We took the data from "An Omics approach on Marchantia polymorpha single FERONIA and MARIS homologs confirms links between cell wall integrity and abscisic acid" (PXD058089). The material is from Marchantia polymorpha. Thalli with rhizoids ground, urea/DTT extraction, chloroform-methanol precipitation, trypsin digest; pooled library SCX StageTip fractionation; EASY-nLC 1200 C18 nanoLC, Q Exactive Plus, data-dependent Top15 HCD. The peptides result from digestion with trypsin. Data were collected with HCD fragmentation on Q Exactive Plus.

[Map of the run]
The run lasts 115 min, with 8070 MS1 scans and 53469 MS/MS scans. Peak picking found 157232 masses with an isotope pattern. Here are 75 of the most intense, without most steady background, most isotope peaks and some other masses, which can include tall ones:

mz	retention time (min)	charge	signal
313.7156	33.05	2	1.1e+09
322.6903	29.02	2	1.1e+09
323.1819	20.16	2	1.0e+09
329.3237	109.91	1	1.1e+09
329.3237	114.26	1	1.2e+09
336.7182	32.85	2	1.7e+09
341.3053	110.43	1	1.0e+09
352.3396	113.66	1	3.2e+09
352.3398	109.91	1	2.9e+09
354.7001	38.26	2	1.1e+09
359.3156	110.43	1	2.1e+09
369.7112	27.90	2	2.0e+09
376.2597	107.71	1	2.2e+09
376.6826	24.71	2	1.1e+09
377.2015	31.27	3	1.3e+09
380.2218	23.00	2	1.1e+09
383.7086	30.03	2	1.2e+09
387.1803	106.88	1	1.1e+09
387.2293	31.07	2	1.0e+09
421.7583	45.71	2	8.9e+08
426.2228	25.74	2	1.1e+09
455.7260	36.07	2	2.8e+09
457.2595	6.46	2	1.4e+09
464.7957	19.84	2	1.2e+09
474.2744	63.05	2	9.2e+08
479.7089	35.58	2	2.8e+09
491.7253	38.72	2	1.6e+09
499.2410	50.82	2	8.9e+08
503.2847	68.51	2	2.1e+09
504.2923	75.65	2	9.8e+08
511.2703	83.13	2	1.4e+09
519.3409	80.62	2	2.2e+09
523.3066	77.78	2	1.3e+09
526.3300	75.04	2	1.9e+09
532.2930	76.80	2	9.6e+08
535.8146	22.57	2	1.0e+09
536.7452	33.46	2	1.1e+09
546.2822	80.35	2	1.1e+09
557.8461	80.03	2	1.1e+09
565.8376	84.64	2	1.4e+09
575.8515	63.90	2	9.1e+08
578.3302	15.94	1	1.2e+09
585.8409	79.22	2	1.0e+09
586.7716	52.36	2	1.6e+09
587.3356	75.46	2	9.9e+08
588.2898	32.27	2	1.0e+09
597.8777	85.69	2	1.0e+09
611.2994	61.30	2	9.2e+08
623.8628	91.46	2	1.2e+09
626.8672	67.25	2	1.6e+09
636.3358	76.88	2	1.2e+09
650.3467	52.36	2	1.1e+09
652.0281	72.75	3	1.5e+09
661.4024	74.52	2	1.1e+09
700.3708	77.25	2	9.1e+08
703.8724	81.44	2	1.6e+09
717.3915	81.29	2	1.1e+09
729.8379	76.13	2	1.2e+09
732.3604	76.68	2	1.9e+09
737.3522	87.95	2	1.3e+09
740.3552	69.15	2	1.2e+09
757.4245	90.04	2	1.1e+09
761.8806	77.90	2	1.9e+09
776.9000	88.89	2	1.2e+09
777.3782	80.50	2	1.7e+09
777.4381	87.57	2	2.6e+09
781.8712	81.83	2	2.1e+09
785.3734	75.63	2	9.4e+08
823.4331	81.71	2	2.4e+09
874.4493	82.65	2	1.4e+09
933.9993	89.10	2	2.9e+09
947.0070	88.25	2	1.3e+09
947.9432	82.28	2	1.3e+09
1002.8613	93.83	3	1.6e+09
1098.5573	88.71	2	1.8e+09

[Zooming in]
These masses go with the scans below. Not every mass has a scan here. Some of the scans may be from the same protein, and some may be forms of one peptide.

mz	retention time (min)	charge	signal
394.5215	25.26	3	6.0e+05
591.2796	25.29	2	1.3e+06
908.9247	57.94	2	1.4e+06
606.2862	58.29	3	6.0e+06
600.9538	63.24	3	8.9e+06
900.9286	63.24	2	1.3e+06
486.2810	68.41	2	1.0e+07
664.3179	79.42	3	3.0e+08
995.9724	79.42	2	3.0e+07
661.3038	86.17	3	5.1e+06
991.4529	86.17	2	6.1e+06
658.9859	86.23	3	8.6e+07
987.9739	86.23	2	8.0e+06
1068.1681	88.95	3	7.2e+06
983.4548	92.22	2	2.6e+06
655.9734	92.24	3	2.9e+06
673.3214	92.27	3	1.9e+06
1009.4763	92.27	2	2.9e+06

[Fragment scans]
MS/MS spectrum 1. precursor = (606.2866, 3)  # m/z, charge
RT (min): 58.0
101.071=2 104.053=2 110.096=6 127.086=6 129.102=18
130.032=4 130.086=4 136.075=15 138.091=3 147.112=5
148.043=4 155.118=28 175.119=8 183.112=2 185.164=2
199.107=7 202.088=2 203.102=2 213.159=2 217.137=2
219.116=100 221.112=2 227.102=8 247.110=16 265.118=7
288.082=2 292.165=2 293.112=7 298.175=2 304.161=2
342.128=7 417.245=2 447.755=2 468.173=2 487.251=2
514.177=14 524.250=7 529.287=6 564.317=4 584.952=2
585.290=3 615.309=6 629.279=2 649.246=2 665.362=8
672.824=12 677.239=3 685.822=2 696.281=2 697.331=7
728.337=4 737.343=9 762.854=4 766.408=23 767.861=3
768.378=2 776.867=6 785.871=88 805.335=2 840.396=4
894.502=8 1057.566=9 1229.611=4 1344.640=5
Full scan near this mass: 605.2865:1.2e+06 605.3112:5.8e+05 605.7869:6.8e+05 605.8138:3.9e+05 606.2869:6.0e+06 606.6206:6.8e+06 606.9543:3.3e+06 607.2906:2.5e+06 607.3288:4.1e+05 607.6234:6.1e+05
Marked peaks: 175.119: y1 +R; 304.161: y2 +E; 417.245: y3 +I; 564.317: y4 +F; 665.362: y5 +T; 766.408: y6 +T; 894.502: y7 +K; 447.755: y7^2; 1057.566: y8 +Y; 529.287: y8^2; 1229.611: y10 +GD; 615.309: y10^2; 1344.640: y11 +D; 672.824: y11^2; 737.343: y12^2 +E; 785.871: y13^2 +P; 524.250: y13^3; 247.110: b2 +M[+15.9949]V; 728.337: y12-H2O^2; 776.867: y13-H2O^2; 183.112: b2-CH4SO; 696.281: b7-CH4SO; 219.116: a2; 584.952: precursor-CH4SO^3; 199.107: internal-PE-CO; 203.102: internal-TT; 227.102: internal-PE; 288.082: internal-DGD; 292.165: internal-YK; 342.128: internal-PED; 514.177: internal-PEDGD; 677.239: internal-PEDGDY; 104.053: imm(M); 136.075: imm(Y); 585.290: precursor-CH4SO^3 isotope
Best candidate: M[+15.9949]VPEDGDYKTTFIER, 99%
Protein: Carbonic anhydrase (Mp_6g07320, A0AAF6BPH0)

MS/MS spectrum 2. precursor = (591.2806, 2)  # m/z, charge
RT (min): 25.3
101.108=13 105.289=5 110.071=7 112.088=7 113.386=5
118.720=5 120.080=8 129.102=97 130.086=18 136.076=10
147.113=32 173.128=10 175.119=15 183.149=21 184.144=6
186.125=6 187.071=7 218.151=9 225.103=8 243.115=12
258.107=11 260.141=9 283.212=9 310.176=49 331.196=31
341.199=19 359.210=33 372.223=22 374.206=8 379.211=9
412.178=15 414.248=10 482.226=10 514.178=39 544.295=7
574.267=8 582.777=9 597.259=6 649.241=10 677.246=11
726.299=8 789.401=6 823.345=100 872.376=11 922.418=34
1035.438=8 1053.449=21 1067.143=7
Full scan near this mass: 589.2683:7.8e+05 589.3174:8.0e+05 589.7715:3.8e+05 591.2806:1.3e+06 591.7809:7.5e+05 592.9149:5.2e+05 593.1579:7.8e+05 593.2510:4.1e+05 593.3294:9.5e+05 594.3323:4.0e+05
Marked peaks: 147.113: y1 +K; 310.176: y2 +Y; 482.226: y4 +GD; 597.259: y5 +D; 726.299: y6 +E; 823.345: y7 +P; 412.178: y7^2; 922.418: y8 +V; 1053.449: y9 +M; 260.141: b2 +KM; 359.210: b3 +V; 872.376: b8; 1035.438: b9 +Y; 129.102: y1-H2O; 130.086: y1-NH3; 243.115: b2-NH3; 341.199: b3-H2O; 101.108: a1; 582.777: precursor-NH3^2; 514.178: internal-PEDGD; 677.246: internal-PEDGDY; 136.076: imm(Y)
Best candidate: KMVPEDGDYK, 99%
Protein: Carbonic anhydrase (Mp_6g07320, A0AAF6BPH0)

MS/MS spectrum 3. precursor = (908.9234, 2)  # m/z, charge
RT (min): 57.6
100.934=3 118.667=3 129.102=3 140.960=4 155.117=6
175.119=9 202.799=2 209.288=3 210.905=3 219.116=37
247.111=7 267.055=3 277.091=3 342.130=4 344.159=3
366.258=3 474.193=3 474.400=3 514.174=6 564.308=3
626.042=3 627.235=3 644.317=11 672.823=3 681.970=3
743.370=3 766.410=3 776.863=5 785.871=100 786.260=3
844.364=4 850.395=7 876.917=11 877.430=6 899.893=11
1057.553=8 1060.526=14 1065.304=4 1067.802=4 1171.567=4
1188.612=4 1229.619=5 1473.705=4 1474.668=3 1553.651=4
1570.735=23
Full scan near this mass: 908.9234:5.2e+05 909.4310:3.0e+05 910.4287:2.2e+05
The same neutral mass as scan 1, at another charge and at about the same time. The peaks in common include that scan's b2, y1, y4, y6, y8, y10, y11^2 and y13^2.
Marked peaks: 175.119: y1 +R; 564.308: y4 +FIE; 766.410: y6 +TT; 1057.553: y8 +YK; 1229.619: y10 +GD; 672.823: y11^2 +D; 1473.705: y12 +E; 1570.735: y13 +P; 785.871: y13^2; 247.111: b2 +M[+15.9949]V; 344.159: b3 +P; 776.863: y13-H2O^2; 627.235: b6-H2O; 219.116: a2; 342.130: internal-PED; 514.174: internal-PEDGD
Best candidate: M[+15.9949]VPEDGDYKTTFIER, 99%
Protein: Carbonic anhydrase (Mp_6g07320, A0AAF6BPH0)

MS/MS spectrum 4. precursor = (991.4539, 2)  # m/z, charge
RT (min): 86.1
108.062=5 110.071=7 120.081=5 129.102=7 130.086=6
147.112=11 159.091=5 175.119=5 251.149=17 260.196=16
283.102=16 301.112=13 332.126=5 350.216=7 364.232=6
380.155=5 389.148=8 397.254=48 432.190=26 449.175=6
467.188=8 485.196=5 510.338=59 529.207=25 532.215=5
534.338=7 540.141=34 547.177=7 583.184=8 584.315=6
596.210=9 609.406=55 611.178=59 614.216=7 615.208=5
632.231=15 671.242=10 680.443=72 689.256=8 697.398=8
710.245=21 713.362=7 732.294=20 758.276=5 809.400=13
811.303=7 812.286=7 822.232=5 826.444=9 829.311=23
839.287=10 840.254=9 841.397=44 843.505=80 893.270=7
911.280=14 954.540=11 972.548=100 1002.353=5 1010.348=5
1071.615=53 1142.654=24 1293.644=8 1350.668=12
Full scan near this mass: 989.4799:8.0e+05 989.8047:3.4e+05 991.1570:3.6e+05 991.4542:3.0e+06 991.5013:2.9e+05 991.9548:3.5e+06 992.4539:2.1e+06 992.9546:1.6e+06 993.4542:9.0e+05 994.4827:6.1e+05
Marked peaks: 147.112: y1 +K; 260.196: y2 +L; 397.254: y3 +H; 510.338: y4 +L; 609.406: y5 +V; 680.443: y6 +A; 843.505: y7 +Y; 972.548: y8 +E; 1071.615: y9 +V; 1142.654: y10 +A; 1293.644: y11 +C[+47.9847]; 1350.668: y12 +G; 841.397: y15^2 +PSM[+15.9949]; 301.112: b3 +EGN; 485.196: b5 +PS; 632.231: b6 +M[+15.9949]; 689.256: b7 +G; 840.254: b8 +C[+47.9847]; 911.280: b9 +A; 1010.348: b10 +V; 129.102: y1-H2O; 130.086: y1-NH3; 954.540: y8-H2O; 809.400: y15-CH4SO^2; 283.102: b3-H2O; 380.155: b4-H2O; 467.188: b5-H2O; 614.216: b6-H2O; 615.208: b6-NH3; 671.242: b7-H2O; 822.232: b8-H2O; 893.270: b9-H2O; 251.149: internal-LH; 332.126: internal-PSM[+15.9949]; 350.216: internal-VLH; 364.232: internal-LHL; 389.148: internal-PSM[+15.9949]G; 540.141: internal-PSM[+15.9949]GC[+47.9847]; 611.178: internal-PSM[+15.9949]GC[+47.9847]A; 110.071: imm(H)
Best candidate: EGNPSM[+15.9949]GC[+47.9847]AVEYAVLHLK, 90%
Protein: Carbonic anhydrase (Mp_6g07320, A0AAF6BPH0)

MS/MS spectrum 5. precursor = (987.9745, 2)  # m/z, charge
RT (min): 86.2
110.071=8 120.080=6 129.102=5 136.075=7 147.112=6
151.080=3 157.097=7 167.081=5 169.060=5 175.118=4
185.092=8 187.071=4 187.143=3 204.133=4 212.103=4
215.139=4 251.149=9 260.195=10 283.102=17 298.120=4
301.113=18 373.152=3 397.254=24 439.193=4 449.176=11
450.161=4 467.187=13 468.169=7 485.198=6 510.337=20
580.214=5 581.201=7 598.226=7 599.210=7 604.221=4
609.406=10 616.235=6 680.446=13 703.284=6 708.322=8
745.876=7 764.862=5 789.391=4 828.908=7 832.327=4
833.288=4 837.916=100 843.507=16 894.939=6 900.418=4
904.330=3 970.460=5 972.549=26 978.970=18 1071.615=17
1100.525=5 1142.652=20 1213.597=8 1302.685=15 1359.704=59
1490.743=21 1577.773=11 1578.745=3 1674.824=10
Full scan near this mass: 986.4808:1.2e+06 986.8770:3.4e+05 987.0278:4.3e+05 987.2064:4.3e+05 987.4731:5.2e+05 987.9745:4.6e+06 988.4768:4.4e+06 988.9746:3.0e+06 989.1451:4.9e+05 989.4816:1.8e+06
Relative to scan 4, the neutral mass is about 6.96 Da lighter. Shared peaks include that scan's y3, y4, y5, y6, y7, y8, y9 and y10. Moved by the same mass, divided by the ion's charge: that scan's b8 to 833.288, b9 to 904.330, y15^2 to 837.916.
Marked peaks: 147.112: y1 +K; 260.195: y2 +L; 397.254: y3 +H; 510.337: y4 +L; 609.406: y5 +V; 680.446: y6 +A; 843.507: y7 +Y; 972.549: y8 +E; 1071.615: y9 +V; 1142.652: y10 +A; 1302.685: y11 +C[+57.0215]; 1359.704: y12 +G; 1490.743: y13 +M; 745.876: y13^2; 1577.773: y14 +S; 789.391: y14^2; 1674.824: y15 +P; 837.916: y15^2; 894.939: y16^2 +N; 187.071: b2 +EG; 301.113: b3 +N; 485.198: b5 +PS; 616.235: b6 +M; 833.288: b8 +GC[+57.0215]; 904.330: b9 +A; 129.102: y1-H2O; 828.908: y15-H2O^2; 169.060: b2-H2O; 283.102: b3-H2O; 467.187: b5-H2O; 468.169: b5-NH3; 598.226: b6-H2O; 599.210: b6-NH3; 978.970: precursor-H2O^2; 157.097: internal-PS-CO; 167.081: internal-PS-H2O; 185.092: internal-PS; 212.103: internal-NP; 251.149: internal-LH; 373.152: internal-PSMG; 604.221: internal-PSMGC[+57.0215]A; 110.071: imm(H); 136.075: imm(Y)
Best candidate: EGNPSMGC[+57.0215]AVEYAVLHLK, 99%
Protein: Carbonic anhydrase (Mp_6g07320, A0AAF6BPH0)

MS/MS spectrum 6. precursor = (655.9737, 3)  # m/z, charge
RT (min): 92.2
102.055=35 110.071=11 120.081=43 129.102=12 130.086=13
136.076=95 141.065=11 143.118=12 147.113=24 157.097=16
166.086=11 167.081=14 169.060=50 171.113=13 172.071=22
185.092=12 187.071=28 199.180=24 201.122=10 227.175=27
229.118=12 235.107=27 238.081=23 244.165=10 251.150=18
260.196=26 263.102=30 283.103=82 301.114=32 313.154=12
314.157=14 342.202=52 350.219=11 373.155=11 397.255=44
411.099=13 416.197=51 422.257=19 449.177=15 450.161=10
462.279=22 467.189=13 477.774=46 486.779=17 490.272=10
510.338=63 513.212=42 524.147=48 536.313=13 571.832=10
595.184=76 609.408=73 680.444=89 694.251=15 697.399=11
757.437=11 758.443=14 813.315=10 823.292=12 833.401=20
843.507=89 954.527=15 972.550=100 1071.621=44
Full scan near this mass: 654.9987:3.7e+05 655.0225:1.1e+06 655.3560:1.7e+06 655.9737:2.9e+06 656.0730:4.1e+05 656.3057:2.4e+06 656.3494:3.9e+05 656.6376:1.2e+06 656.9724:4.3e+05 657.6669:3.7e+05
Compared with scan 5, the neutral mass is about 9.04 Da lighter. Shared peaks include that scan's y2, y3, y4, y5, y6, y7, y8 and y9. Moved by the same mass, divided by the ion's charge: scan 5's y15^2 to 833.401.
Marked peaks: 147.113: y1 +K; 260.196: y2 +L; 397.255: y3 +H; 510.338: y4 +L; 609.408: y5 +V; 680.444: y6 +A; 843.507: y7 +Y; 422.257: y7^2; 972.550: y8 +E; 486.779: y8^2; 1071.621: y9 +V; 536.313: y9^2; 571.832: y10^2 +A; 833.401: y15^2; 187.071: b2 +EG; 301.114: b3 +N; 129.102: y1-H2O; 130.086: y1-NH3; 477.774: y8-H2O^2; 169.060: b2-H2O; 283.103: b3-H2O; 467.189: b5-H2O; 102.055: a1; 143.118: internal-AV-CO; 157.097: internal-PS-CO; 167.081: internal-PS-H2O; 171.113: internal-AV; 172.071: internal-GN; 185.092: internal-PS; 201.122: internal-VE-CO; 229.118: internal-VE; 235.107: internal-YA; 251.150: internal-LH; 350.219: internal-VLH; 373.155: internal-PSMG; 411.099: internal-MGC[+47.9847]A; 524.147: internal-PSMGC[+47.9847]; 595.184: internal-PSMGC[+47.9847]A; 110.071: imm(H); 136.076: imm(Y)
Best candidate: EGNPSMGC[+47.9847]AVEYAVLHLK, 85%
Protein: Carbonic anhydrase (Mp_6g07320, A0AAF6BPH0)

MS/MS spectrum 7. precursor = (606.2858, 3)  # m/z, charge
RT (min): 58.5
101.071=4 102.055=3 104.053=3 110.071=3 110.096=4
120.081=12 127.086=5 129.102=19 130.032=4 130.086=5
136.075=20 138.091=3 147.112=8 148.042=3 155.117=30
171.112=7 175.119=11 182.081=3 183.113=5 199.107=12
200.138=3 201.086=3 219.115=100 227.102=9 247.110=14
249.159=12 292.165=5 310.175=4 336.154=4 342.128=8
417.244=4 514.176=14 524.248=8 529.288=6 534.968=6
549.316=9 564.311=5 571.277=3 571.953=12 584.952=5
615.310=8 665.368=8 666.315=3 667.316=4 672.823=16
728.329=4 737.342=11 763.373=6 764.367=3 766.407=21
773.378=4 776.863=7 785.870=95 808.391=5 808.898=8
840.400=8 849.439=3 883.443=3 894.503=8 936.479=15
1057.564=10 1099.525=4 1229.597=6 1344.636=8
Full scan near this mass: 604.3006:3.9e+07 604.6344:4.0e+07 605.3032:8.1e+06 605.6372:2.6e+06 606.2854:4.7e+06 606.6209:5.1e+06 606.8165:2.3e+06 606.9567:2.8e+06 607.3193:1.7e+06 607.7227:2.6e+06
The same precursor as scan 1. Recurring here: that scan's y8, y8^2, y10^2, y11, y11^2, y12^2, y13^2 and y13^3.
Marked peaks: 175.119: y1 +R; 417.244: y3 +IE; 564.311: y4 +F; 766.407: y6 +TT; 894.503: y7 +K; 1057.564: y8 +Y; 529.288: y8^2; 615.310: y10^2 +GD; 1344.636: y11 +D; 672.823: y11^2; 737.342: y12^2 +E; 785.870: y13^2 +P; 524.248: y13^3; 247.110: b2 +M[+15.9949]V; 776.863: y13-H2O^2; 183.113: b2-CH4SO; 219.115: a2; 584.952: precursor-CH4SO^3; 199.107: internal-PE-CO; 227.102: internal-PE; 292.165: internal-YK; 342.128: internal-PED; 514.176: internal-PEDGD; 102.055: imm(E); 104.053: imm(M); 120.081: imm(F); 136.075: imm(Y)
Best candidate: M[+15.9949]VPEDGDYKTTFIER, 99%
Protein: Carbonic anhydrase (Mp_6g07320, A0AAF6BPH0)

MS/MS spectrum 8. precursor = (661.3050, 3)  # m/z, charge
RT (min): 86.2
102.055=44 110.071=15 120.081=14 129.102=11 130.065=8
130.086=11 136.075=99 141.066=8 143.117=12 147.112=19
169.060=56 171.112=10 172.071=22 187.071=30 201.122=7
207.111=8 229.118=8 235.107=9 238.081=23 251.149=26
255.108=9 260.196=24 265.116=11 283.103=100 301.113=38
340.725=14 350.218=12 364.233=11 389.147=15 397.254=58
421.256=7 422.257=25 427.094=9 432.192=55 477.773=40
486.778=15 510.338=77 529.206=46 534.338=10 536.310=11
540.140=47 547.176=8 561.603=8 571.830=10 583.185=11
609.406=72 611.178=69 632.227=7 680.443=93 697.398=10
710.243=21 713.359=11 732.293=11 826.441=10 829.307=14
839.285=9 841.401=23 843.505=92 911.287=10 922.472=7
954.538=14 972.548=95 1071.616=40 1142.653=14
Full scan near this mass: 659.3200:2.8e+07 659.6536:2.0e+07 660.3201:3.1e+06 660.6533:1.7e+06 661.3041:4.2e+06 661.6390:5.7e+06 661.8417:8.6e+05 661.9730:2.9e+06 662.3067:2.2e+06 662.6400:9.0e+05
Same neutral mass as scan 4, in a different charge state and at about the same time. The peaks in common include that scan's y4, y5, y6, y7, y8, y9, y10 and y15^2.
Marked peaks: 147.112: y1 +K; 260.196: y2 +L; 397.254: y3 +H; 510.338: y4 +L; 609.406: y5 +V; 680.443: y6 +A; 340.725: y6^2; 843.505: y7 +Y; 422.257: y7^2; 972.548: y8 +E; 486.778: y8^2; 1071.616: y9 +V; 536.310: y9^2; 1142.653: y10 +A; 571.830: y10^2; 841.401: y15^2; 187.071: b2 +EG; 301.113: b3 +N; 632.227: b6 +PSM[+15.9949]; 911.287: b9 +GC[+47.9847]A; 129.102: y1-H2O; 130.086: y1-NH3; 954.538: y8-H2O; 477.773: y8-H2O^2; 169.060: b2-H2O; 283.103: b3-H2O; 102.055: a1; 143.117: internal-AV-CO; 171.112: internal-AV; 172.071: internal-GN; 201.122: internal-VE-CO; 207.111: internal-YA-CO; 229.118: internal-VE; 235.107: internal-YA; 251.149: internal-LH; 350.218: internal-VLH; 364.233: internal-LHL; 389.147: internal-PSM[+15.9949]G; 421.256: internal-AVLH; 427.094: internal-M[+15.9949]GC[+47.9847]A; 540.140: internal-PSM[+15.9949]GC[+47.9847]; 611.178: internal-PSM[+15.9949]GC[+47.9847]A; 110.071: imm(H); 136.075: imm(Y)
Best candidate: EGNPSM[+15.9949]GC[+47.9847]AVEYAVLHLK, 85%
Protein: Carbonic anhydrase (Mp_6g07320, A0AAF6BPH0)

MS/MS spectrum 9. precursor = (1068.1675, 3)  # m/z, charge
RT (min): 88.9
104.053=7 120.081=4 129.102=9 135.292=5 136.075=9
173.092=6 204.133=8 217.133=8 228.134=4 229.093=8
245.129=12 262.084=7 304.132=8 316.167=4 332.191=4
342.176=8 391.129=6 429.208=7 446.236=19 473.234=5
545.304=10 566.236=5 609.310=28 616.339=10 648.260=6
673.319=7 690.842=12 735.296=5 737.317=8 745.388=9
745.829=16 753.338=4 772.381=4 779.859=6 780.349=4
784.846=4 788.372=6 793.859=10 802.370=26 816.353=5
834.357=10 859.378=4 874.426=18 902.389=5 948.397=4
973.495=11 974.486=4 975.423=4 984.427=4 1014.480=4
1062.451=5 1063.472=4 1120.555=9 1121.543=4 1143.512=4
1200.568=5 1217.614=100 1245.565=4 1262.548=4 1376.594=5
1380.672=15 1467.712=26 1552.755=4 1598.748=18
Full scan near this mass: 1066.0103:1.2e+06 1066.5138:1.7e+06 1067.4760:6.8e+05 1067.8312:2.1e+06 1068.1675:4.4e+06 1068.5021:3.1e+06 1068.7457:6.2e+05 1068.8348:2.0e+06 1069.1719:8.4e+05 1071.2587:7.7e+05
Marked peaks: 204.133: y2 +GK; 332.191: y3 +Q; 446.236: y4 +N; 545.304: y5 +V; 616.339: y6 +A; 745.388: y7 +E; 874.426: y8 +E; 973.495: y9 +V; 1120.555: y10 +F; 1217.614: y11 +P; 609.310: y11^2; 1380.672: y12 +Y; 690.842: y12^2; 1467.712: y13 +S; 1598.748: y14 +M; 262.084: b2 +TC[+57.0215]; 391.129: b3 +E; 648.260: b5 +KE; 735.296: b6 +S; 834.357: b7 +V; 948.397: b8 +N; 1062.451: b9 +N; 1262.548: b11 +SL; 1376.594: b12 +N; 745.829: b13^2 +N; 802.370: b14^2 +L; 129.102: y1-H2O; 429.208: y4-NH3; 1200.568: y11-NH3; 816.353: b7-H2O; 566.236: b10-H2O^2; 737.317: b13-NH3^2; 793.859: b14-NH3^2; 859.378: b15-NH3^2; 902.389: b16-H2O^2; 984.427: b17-NH3^2; 228.134: internal-LN; 229.093: internal-NN; 245.129: internal-LM; 342.176: internal-LNN; 673.319: internal-PFVEEA; 104.053: imm(M); 120.081: imm(F); 136.075: imm(Y)
Best candidate: TC[+57.0215]EKESVNNSLNNLMSYPFVEEAVNQGK as its M+1 isotope, 99%
Protein: Carbonic anhydrase (Mp_6g07320, A0AAF6BPH0)

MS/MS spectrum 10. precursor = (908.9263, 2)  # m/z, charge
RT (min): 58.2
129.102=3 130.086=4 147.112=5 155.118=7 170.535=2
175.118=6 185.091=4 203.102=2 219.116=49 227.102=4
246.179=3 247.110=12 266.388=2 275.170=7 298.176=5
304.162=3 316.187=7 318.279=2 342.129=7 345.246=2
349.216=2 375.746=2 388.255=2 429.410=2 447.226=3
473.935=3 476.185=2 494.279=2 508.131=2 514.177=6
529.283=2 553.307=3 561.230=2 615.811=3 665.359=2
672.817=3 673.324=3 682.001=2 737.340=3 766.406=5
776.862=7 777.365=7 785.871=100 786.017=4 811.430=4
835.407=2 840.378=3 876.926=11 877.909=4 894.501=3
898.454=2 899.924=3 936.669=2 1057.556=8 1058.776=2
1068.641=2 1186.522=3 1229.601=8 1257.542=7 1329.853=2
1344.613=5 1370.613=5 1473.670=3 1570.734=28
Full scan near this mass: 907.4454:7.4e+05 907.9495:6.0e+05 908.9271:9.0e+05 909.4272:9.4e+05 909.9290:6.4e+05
The same neutral mass as scan 1, at another charge and at about the same time. Recurring here: scan 1's y6, y7, y8, y8^2, y10, y11^2, y12^2 and y13^2.
Marked peaks: 175.118: y1 +R; 304.162: y2 +E; 665.359: y5 +TFI; 766.406: y6 +T; 894.501: y7 +K; 1057.556: y8 +Y; 529.283: y8^2; 1229.601: y10 +GD; 672.817: y11^2 +D; 1473.670: y12 +E; 737.340: y12^2; 1570.734: y13 +P; 785.871: y13^2; 835.407: y14^2 +V; 247.110: b2 +M[+15.9949]V; 776.862: y13-H2O^2; 777.365: y13-NH3^2; 219.116: a2; 876.926: precursor-CH4SO^2; 899.924: precursor-H2O^2; 185.091: internal-TT-H2O; 203.102: internal-TT; 227.102: internal-PE; 342.129: internal-PED; 514.177: internal-PEDGD; 673.324: y11^2 isotope
Best candidate: M[+15.9949]VPEDGDYKTTFIER, 99%
Protein: Carbonic anhydrase (Mp_6g07320, A0AAF6BPH0)

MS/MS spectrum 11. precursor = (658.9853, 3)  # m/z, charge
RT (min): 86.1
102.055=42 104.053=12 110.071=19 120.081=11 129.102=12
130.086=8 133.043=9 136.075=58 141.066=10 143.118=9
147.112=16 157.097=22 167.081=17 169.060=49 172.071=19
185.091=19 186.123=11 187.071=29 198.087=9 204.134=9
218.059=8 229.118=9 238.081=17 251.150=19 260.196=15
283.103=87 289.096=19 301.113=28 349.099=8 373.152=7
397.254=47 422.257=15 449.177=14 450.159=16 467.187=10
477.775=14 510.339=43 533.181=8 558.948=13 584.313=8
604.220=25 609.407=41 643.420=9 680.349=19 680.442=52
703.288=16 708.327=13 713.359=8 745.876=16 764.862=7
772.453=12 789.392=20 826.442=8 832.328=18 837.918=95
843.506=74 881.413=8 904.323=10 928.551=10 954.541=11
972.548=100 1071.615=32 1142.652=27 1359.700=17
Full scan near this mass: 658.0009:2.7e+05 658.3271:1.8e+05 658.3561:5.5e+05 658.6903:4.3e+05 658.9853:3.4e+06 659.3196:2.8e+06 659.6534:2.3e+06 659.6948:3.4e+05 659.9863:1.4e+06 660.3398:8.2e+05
The same neutral mass as scan 5, in a different charge state and at about the same time. The peaks in common include that scan's y7, y8, y9, y10, y12, y13^2, y14^2 and y15^2.
Marked peaks: 147.112: y1 +K; 260.196: y2 +L; 397.254: y3 +H; 510.339: y4 +L; 609.407: y5 +V; 680.442: y6 +A; 843.506: y7 +Y; 422.257: y7^2; 972.548: y8 +E; 1071.615: y9 +V; 1142.652: y10 +A; 1359.700: y12 +GC[+57.0215]; 680.349: y12^2; 745.876: y13^2 +M; 789.392: y14^2 +S; 837.918: y15^2 +P; 558.948: y15^3; 187.071: b2 +EG; 301.113: b3 +N; 904.323: b9; 129.102: y1-H2O; 130.086: y1-NH3; 954.541: y8-H2O; 477.775: y8-H2O^2; 169.060: b2-H2O; 283.103: b3-H2O; 467.187: b5-H2O; 102.055: a1; 157.097: internal-PS-CO; 167.081: internal-PS-H2O; 172.071: internal-GN; 185.091: internal-PS; 218.059: internal-GC[+57.0215]; 229.118: internal-VE; 251.150: internal-LH; 289.096: internal-GC[+57.0215]A; 349.099: internal-MGC[+57.0215]; 373.152: internal-PSMG; 533.181: internal-PSMGC[+57.0215]; 604.220: internal-PSMGC[+57.0215]A; 104.053: imm(M); 110.071: imm(H); 133.043: imm(C(cam)); 136.075: imm(Y)
Best candidate: EGNPSMGC[+57.0215]AVEYAVLHLK, 99%
Protein: Carbonic anhydrase (Mp_6g07320, A0AAF6BPH0)

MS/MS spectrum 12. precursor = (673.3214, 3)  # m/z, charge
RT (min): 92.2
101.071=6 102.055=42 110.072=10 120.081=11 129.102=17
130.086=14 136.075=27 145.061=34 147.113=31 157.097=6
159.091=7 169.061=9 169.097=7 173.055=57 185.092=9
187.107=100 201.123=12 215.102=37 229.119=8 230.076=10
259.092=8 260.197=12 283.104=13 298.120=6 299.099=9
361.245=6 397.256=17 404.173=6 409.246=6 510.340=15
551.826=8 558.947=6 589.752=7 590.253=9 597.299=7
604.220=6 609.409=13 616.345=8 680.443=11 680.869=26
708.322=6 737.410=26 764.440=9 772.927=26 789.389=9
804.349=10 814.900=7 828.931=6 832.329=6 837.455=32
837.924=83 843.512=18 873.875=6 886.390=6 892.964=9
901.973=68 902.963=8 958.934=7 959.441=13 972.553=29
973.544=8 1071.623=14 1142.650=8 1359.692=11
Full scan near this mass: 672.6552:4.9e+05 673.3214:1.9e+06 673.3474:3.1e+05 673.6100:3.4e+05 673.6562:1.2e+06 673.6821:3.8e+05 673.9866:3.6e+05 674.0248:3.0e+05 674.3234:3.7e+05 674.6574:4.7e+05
Against scan 5, the neutral mass is about 43.01 Da heavier. Recurring here: that scan's y6, y7, y8, y9, y10, y12, y14^2 and y15^2. Moved by the same mass: that scan's b2 to 230.076.
Marked peaks: 147.113: y1 +K; 260.197: y2 +L; 397.256: y3 +H; 510.340: y4 +L; 609.409: y5 +V; 680.443: y6 +A; 843.512: y7 +Y; 972.553: y8 +E; 1071.623: y9 +V; 1142.650: y10 +A; 1359.692: y12 +GC[+57.0215]; 789.389: y14^2 +SM; 837.924: y15^2 +P; 558.947: y15^3; 173.055: b1 +[+43.0058]-E; 230.076: b2 +G; 129.102: y1-H2O; 130.086: y1-NH3; 828.931: y15-H2O^2; 145.061: a1; 604.220: internal-PSMGC[+57.0215]A; 102.055: imm(E); 110.072: imm(H); 136.075: imm(Y)
Best candidate: [+43.0058]-EGNPSMGC[+57.0215]AVEYAVLHLK, 90%
Protein: Carbonic anhydrase (Mp_6g07320, A0AAF6BPH0)

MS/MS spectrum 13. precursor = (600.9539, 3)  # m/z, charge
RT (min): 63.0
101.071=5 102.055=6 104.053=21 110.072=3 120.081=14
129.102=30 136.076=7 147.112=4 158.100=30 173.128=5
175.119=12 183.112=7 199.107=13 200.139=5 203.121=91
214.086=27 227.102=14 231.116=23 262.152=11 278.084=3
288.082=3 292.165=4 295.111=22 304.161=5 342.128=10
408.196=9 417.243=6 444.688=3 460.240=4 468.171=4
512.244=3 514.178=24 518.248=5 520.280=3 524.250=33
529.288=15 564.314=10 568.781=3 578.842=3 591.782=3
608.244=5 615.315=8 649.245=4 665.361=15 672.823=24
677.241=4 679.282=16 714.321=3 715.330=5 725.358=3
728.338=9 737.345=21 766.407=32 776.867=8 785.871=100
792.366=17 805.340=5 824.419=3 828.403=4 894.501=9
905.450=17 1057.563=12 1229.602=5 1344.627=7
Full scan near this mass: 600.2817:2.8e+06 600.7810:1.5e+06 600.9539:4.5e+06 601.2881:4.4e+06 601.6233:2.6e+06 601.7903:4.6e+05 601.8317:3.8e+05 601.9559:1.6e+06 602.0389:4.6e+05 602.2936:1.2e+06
Relative to scan 3, the neutral mass is about 15.99 Da lighter. The peaks in common include that scan's y1, y4, y6, y8, y10, y11^2 and y13^2. Shifted by that mass: scan 3's b2 to 231.116.
Marked peaks: 175.119: y1 +R; 304.161: y2 +E; 417.243: y3 +I; 564.314: y4 +F; 665.361: y5 +T; 766.407: y6 +T; 894.501: y7 +K; 1057.563: y8 +Y; 529.288: y8^2; 1229.602: y10 +GD; 615.315: y10^2; 1344.627: y11 +D; 672.823: y11^2; 737.345: y12^2 +E; 785.871: y13^2 +P; 524.250: y13^3; 231.116: b2 +MV; 520.280: y8-H2O^2; 728.338: y12-H2O^2; 776.867: y13-H2O^2; 203.121: a2; 199.107: internal-PE-CO; 227.102: internal-PE; 288.082: internal-DGD; 292.165: internal-YK; 342.128: internal-PED; 514.178: internal-PEDGD; 677.241: internal-PEDGDY; 102.055: imm(E); 104.053: imm(M); 120.081: imm(F); 136.076: imm(Y)
Best candidate: MVPEDGDYKTTFIER, 99%
Protein: Carbonic anhydrase (Mp_6g07320, A0AAF6BPH0)

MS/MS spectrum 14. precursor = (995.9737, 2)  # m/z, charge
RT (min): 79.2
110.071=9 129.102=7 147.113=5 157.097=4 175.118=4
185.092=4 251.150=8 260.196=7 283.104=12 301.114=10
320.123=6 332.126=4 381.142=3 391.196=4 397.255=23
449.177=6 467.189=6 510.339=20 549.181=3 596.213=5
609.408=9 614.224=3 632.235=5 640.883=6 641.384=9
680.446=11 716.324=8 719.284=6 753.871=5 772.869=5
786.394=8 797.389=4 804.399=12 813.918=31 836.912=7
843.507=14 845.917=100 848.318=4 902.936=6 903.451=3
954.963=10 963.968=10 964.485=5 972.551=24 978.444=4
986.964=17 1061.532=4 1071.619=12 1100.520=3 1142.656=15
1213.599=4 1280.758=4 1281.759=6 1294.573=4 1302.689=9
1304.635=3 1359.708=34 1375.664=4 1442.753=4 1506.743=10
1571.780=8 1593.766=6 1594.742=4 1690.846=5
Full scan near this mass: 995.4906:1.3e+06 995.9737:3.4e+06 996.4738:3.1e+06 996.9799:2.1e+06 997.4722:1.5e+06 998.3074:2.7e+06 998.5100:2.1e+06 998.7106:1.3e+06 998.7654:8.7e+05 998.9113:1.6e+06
Compared with scan 4, the neutral mass is about 9.04 Da heavier. The peaks in common include scan 4's y3, y4, y5, y6, y7, y8, y9 and y10. Shifted by that mass, divided by the ion's charge: scan 4's y11 to 1302.689, y12 to 1359.708, y15^2 to 845.917.
Marked peaks: 147.113: y1 +K; 260.196: y2 +L; 397.255: y3 +H; 510.339: y4 +L; 609.408: y5 +V; 680.446: y6 +A; 843.507: y7 +Y; 972.551: y8 +E; 1071.619: y9 +V; 1142.656: y10 +A; 1302.689: y11 +C[+57.0215]; 1359.708: y12 +G; 1506.743: y13 +M[+15.9949]; 753.871: y13^2; 1593.766: y14 +S; 797.389: y14^2; 845.917: y15^2 +P; 902.936: y16^2 +N; 301.114: b3 +EGN; 632.235: b6 +PSM[+15.9949]; 129.102: y1-H2O; 1442.753: y13-CH4SO; 813.918: y15-CH4SO^2; 836.912: y15-H2O^2; 283.104: b3-H2O; 381.142: b4-NH3; 467.189: b5-H2O; 614.224: b6-H2O; 963.968: precursor-CH4SO^2; 986.964: precursor-H2O^2; 157.097: internal-PS-CO; 185.092: internal-PS; 251.150: internal-LH; 332.126: internal-PSM[+15.9949]; 549.181: internal-PSM[+15.9949]GC[+57.0215]; 110.071: imm(H)
Best candidate: EGNPSM[+15.9949]GC[+57.0215]AVEYAVLHLK, 99%
Protein: Carbonic anhydrase (Mp_6g07320, A0AAF6BPH0)

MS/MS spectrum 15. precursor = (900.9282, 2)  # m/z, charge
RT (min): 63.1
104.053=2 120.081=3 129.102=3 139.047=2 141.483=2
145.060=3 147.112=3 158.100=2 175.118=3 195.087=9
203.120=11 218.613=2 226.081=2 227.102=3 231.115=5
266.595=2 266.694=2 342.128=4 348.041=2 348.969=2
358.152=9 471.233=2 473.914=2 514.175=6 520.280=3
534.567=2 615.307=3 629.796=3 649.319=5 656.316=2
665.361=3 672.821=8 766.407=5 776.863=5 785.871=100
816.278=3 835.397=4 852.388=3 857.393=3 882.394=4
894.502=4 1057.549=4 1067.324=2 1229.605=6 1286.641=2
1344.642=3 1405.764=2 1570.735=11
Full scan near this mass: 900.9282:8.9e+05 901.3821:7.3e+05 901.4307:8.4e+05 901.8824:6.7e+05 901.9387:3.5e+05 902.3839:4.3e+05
The same neutral mass as scan 13, in a different charge state and at about the same time. Recurring here: that scan's y6, y7, y8, y10, y10^2, y11, y11^2 and y13^2.
Marked peaks: 175.118: y1 +R; 665.361: y5; 766.407: y6 +T; 894.502: y7 +K; 1057.549: y8 +Y; 1229.605: y10 +GD; 615.307: y10^2; 1344.642: y11 +D; 672.821: y11^2; 1570.735: y13 +PE; 785.871: y13^2; 835.397: y14^2 +V; 231.115: b2 +MV; 520.280: y8-H2O^2; 776.863: y13-H2O^2; 203.120: a2; 227.102: internal-PE; 342.128: internal-PED; 514.175: internal-PEDGD; 104.053: imm(M); 120.081: imm(F)
Best candidate: MVPEDGDYKTTFIER, 99%
Protein: Carbonic anhydrase (Mp_6g07320, A0AAF6BPH0)

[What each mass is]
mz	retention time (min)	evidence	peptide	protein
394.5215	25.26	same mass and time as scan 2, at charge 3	KMVPEDGDYK	Carbonic anhydrase (A0AAF6BPH0)
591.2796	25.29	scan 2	KMVPEDGDYK	Carbonic anhydrase (A0AAF6BPH0)
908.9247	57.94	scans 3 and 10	M[+15.9949]VPEDGDYKTTFIER	Carbonic anhydrase (A0AAF6BPH0)
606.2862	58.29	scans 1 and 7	M[+15.9949]VPEDGDYKTTFIER	Carbonic anhydrase (A0AAF6BPH0)
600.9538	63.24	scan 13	MVPEDGDYKTTFIER	Carbonic anhydrase (A0AAF6BPH0)
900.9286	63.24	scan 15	MVPEDGDYKTTFIER	Carbonic anhydrase (A0AAF6BPH0)
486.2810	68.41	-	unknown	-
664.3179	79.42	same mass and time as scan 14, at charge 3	EGNPSM[+15.9949]GC[+57.0215]AVEYAVLHLK	Carbonic anhydrase (A0AAF6BPH0)
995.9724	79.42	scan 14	EGNPSM[+15.9949]GC[+57.0215]AVEYAVLHLK	Carbonic anhydrase (A0AAF6BPH0)
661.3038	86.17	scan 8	EGNPSM[+15.9949]GC[+47.9847]AVEYAVLHLK	Carbonic anhydrase (A0AAF6BPH0)
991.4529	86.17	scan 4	EGNPSM[+15.9949]GC[+47.9847]AVEYAVLHLK	Carbonic anhydrase (A0AAF6BPH0)
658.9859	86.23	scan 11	EGNPSMGC[+57.0215]AVEYAVLHLK	Carbonic anhydrase (A0AAF6BPH0)
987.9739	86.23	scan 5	EGNPSMGC[+57.0215]AVEYAVLHLK	Carbonic anhydrase (A0AAF6BPH0)
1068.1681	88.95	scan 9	TC[+57.0215]EKESVNNSLNNLMSYPFVEEAVNQGK as its M+1 isotope	Carbonic anhydrase (A0AAF6BPH0)
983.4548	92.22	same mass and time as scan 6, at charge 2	EGNPSMGC[+47.9847]AVEYAVLHLK	Carbonic anhydrase (A0AAF6BPH0)
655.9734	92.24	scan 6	EGNPSMGC[+47.9847]AVEYAVLHLK	Carbonic anhydrase (A0AAF6BPH0)
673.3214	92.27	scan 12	[+43.0058]-EGNPSMGC[+57.0215]AVEYAVLHLK	Carbonic anhydrase (A0AAF6BPH0)
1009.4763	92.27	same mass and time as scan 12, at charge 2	[+43.0058]-EGNPSMGC[+57.0215]AVEYAVLHLK	Carbonic anhydrase (A0AAF6BPH0)

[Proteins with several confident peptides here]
- Scans 1, 2, 3, 4, 5, 6, 7, 8, 9, 10, 11, 12, 13, 14 and 15: 4 peptides of Carbonic anhydrase (Mp_6g07320, A0AAF6BPH0). These scans cover residues 124-141, 161-176 and 203-230 of its 254 residues.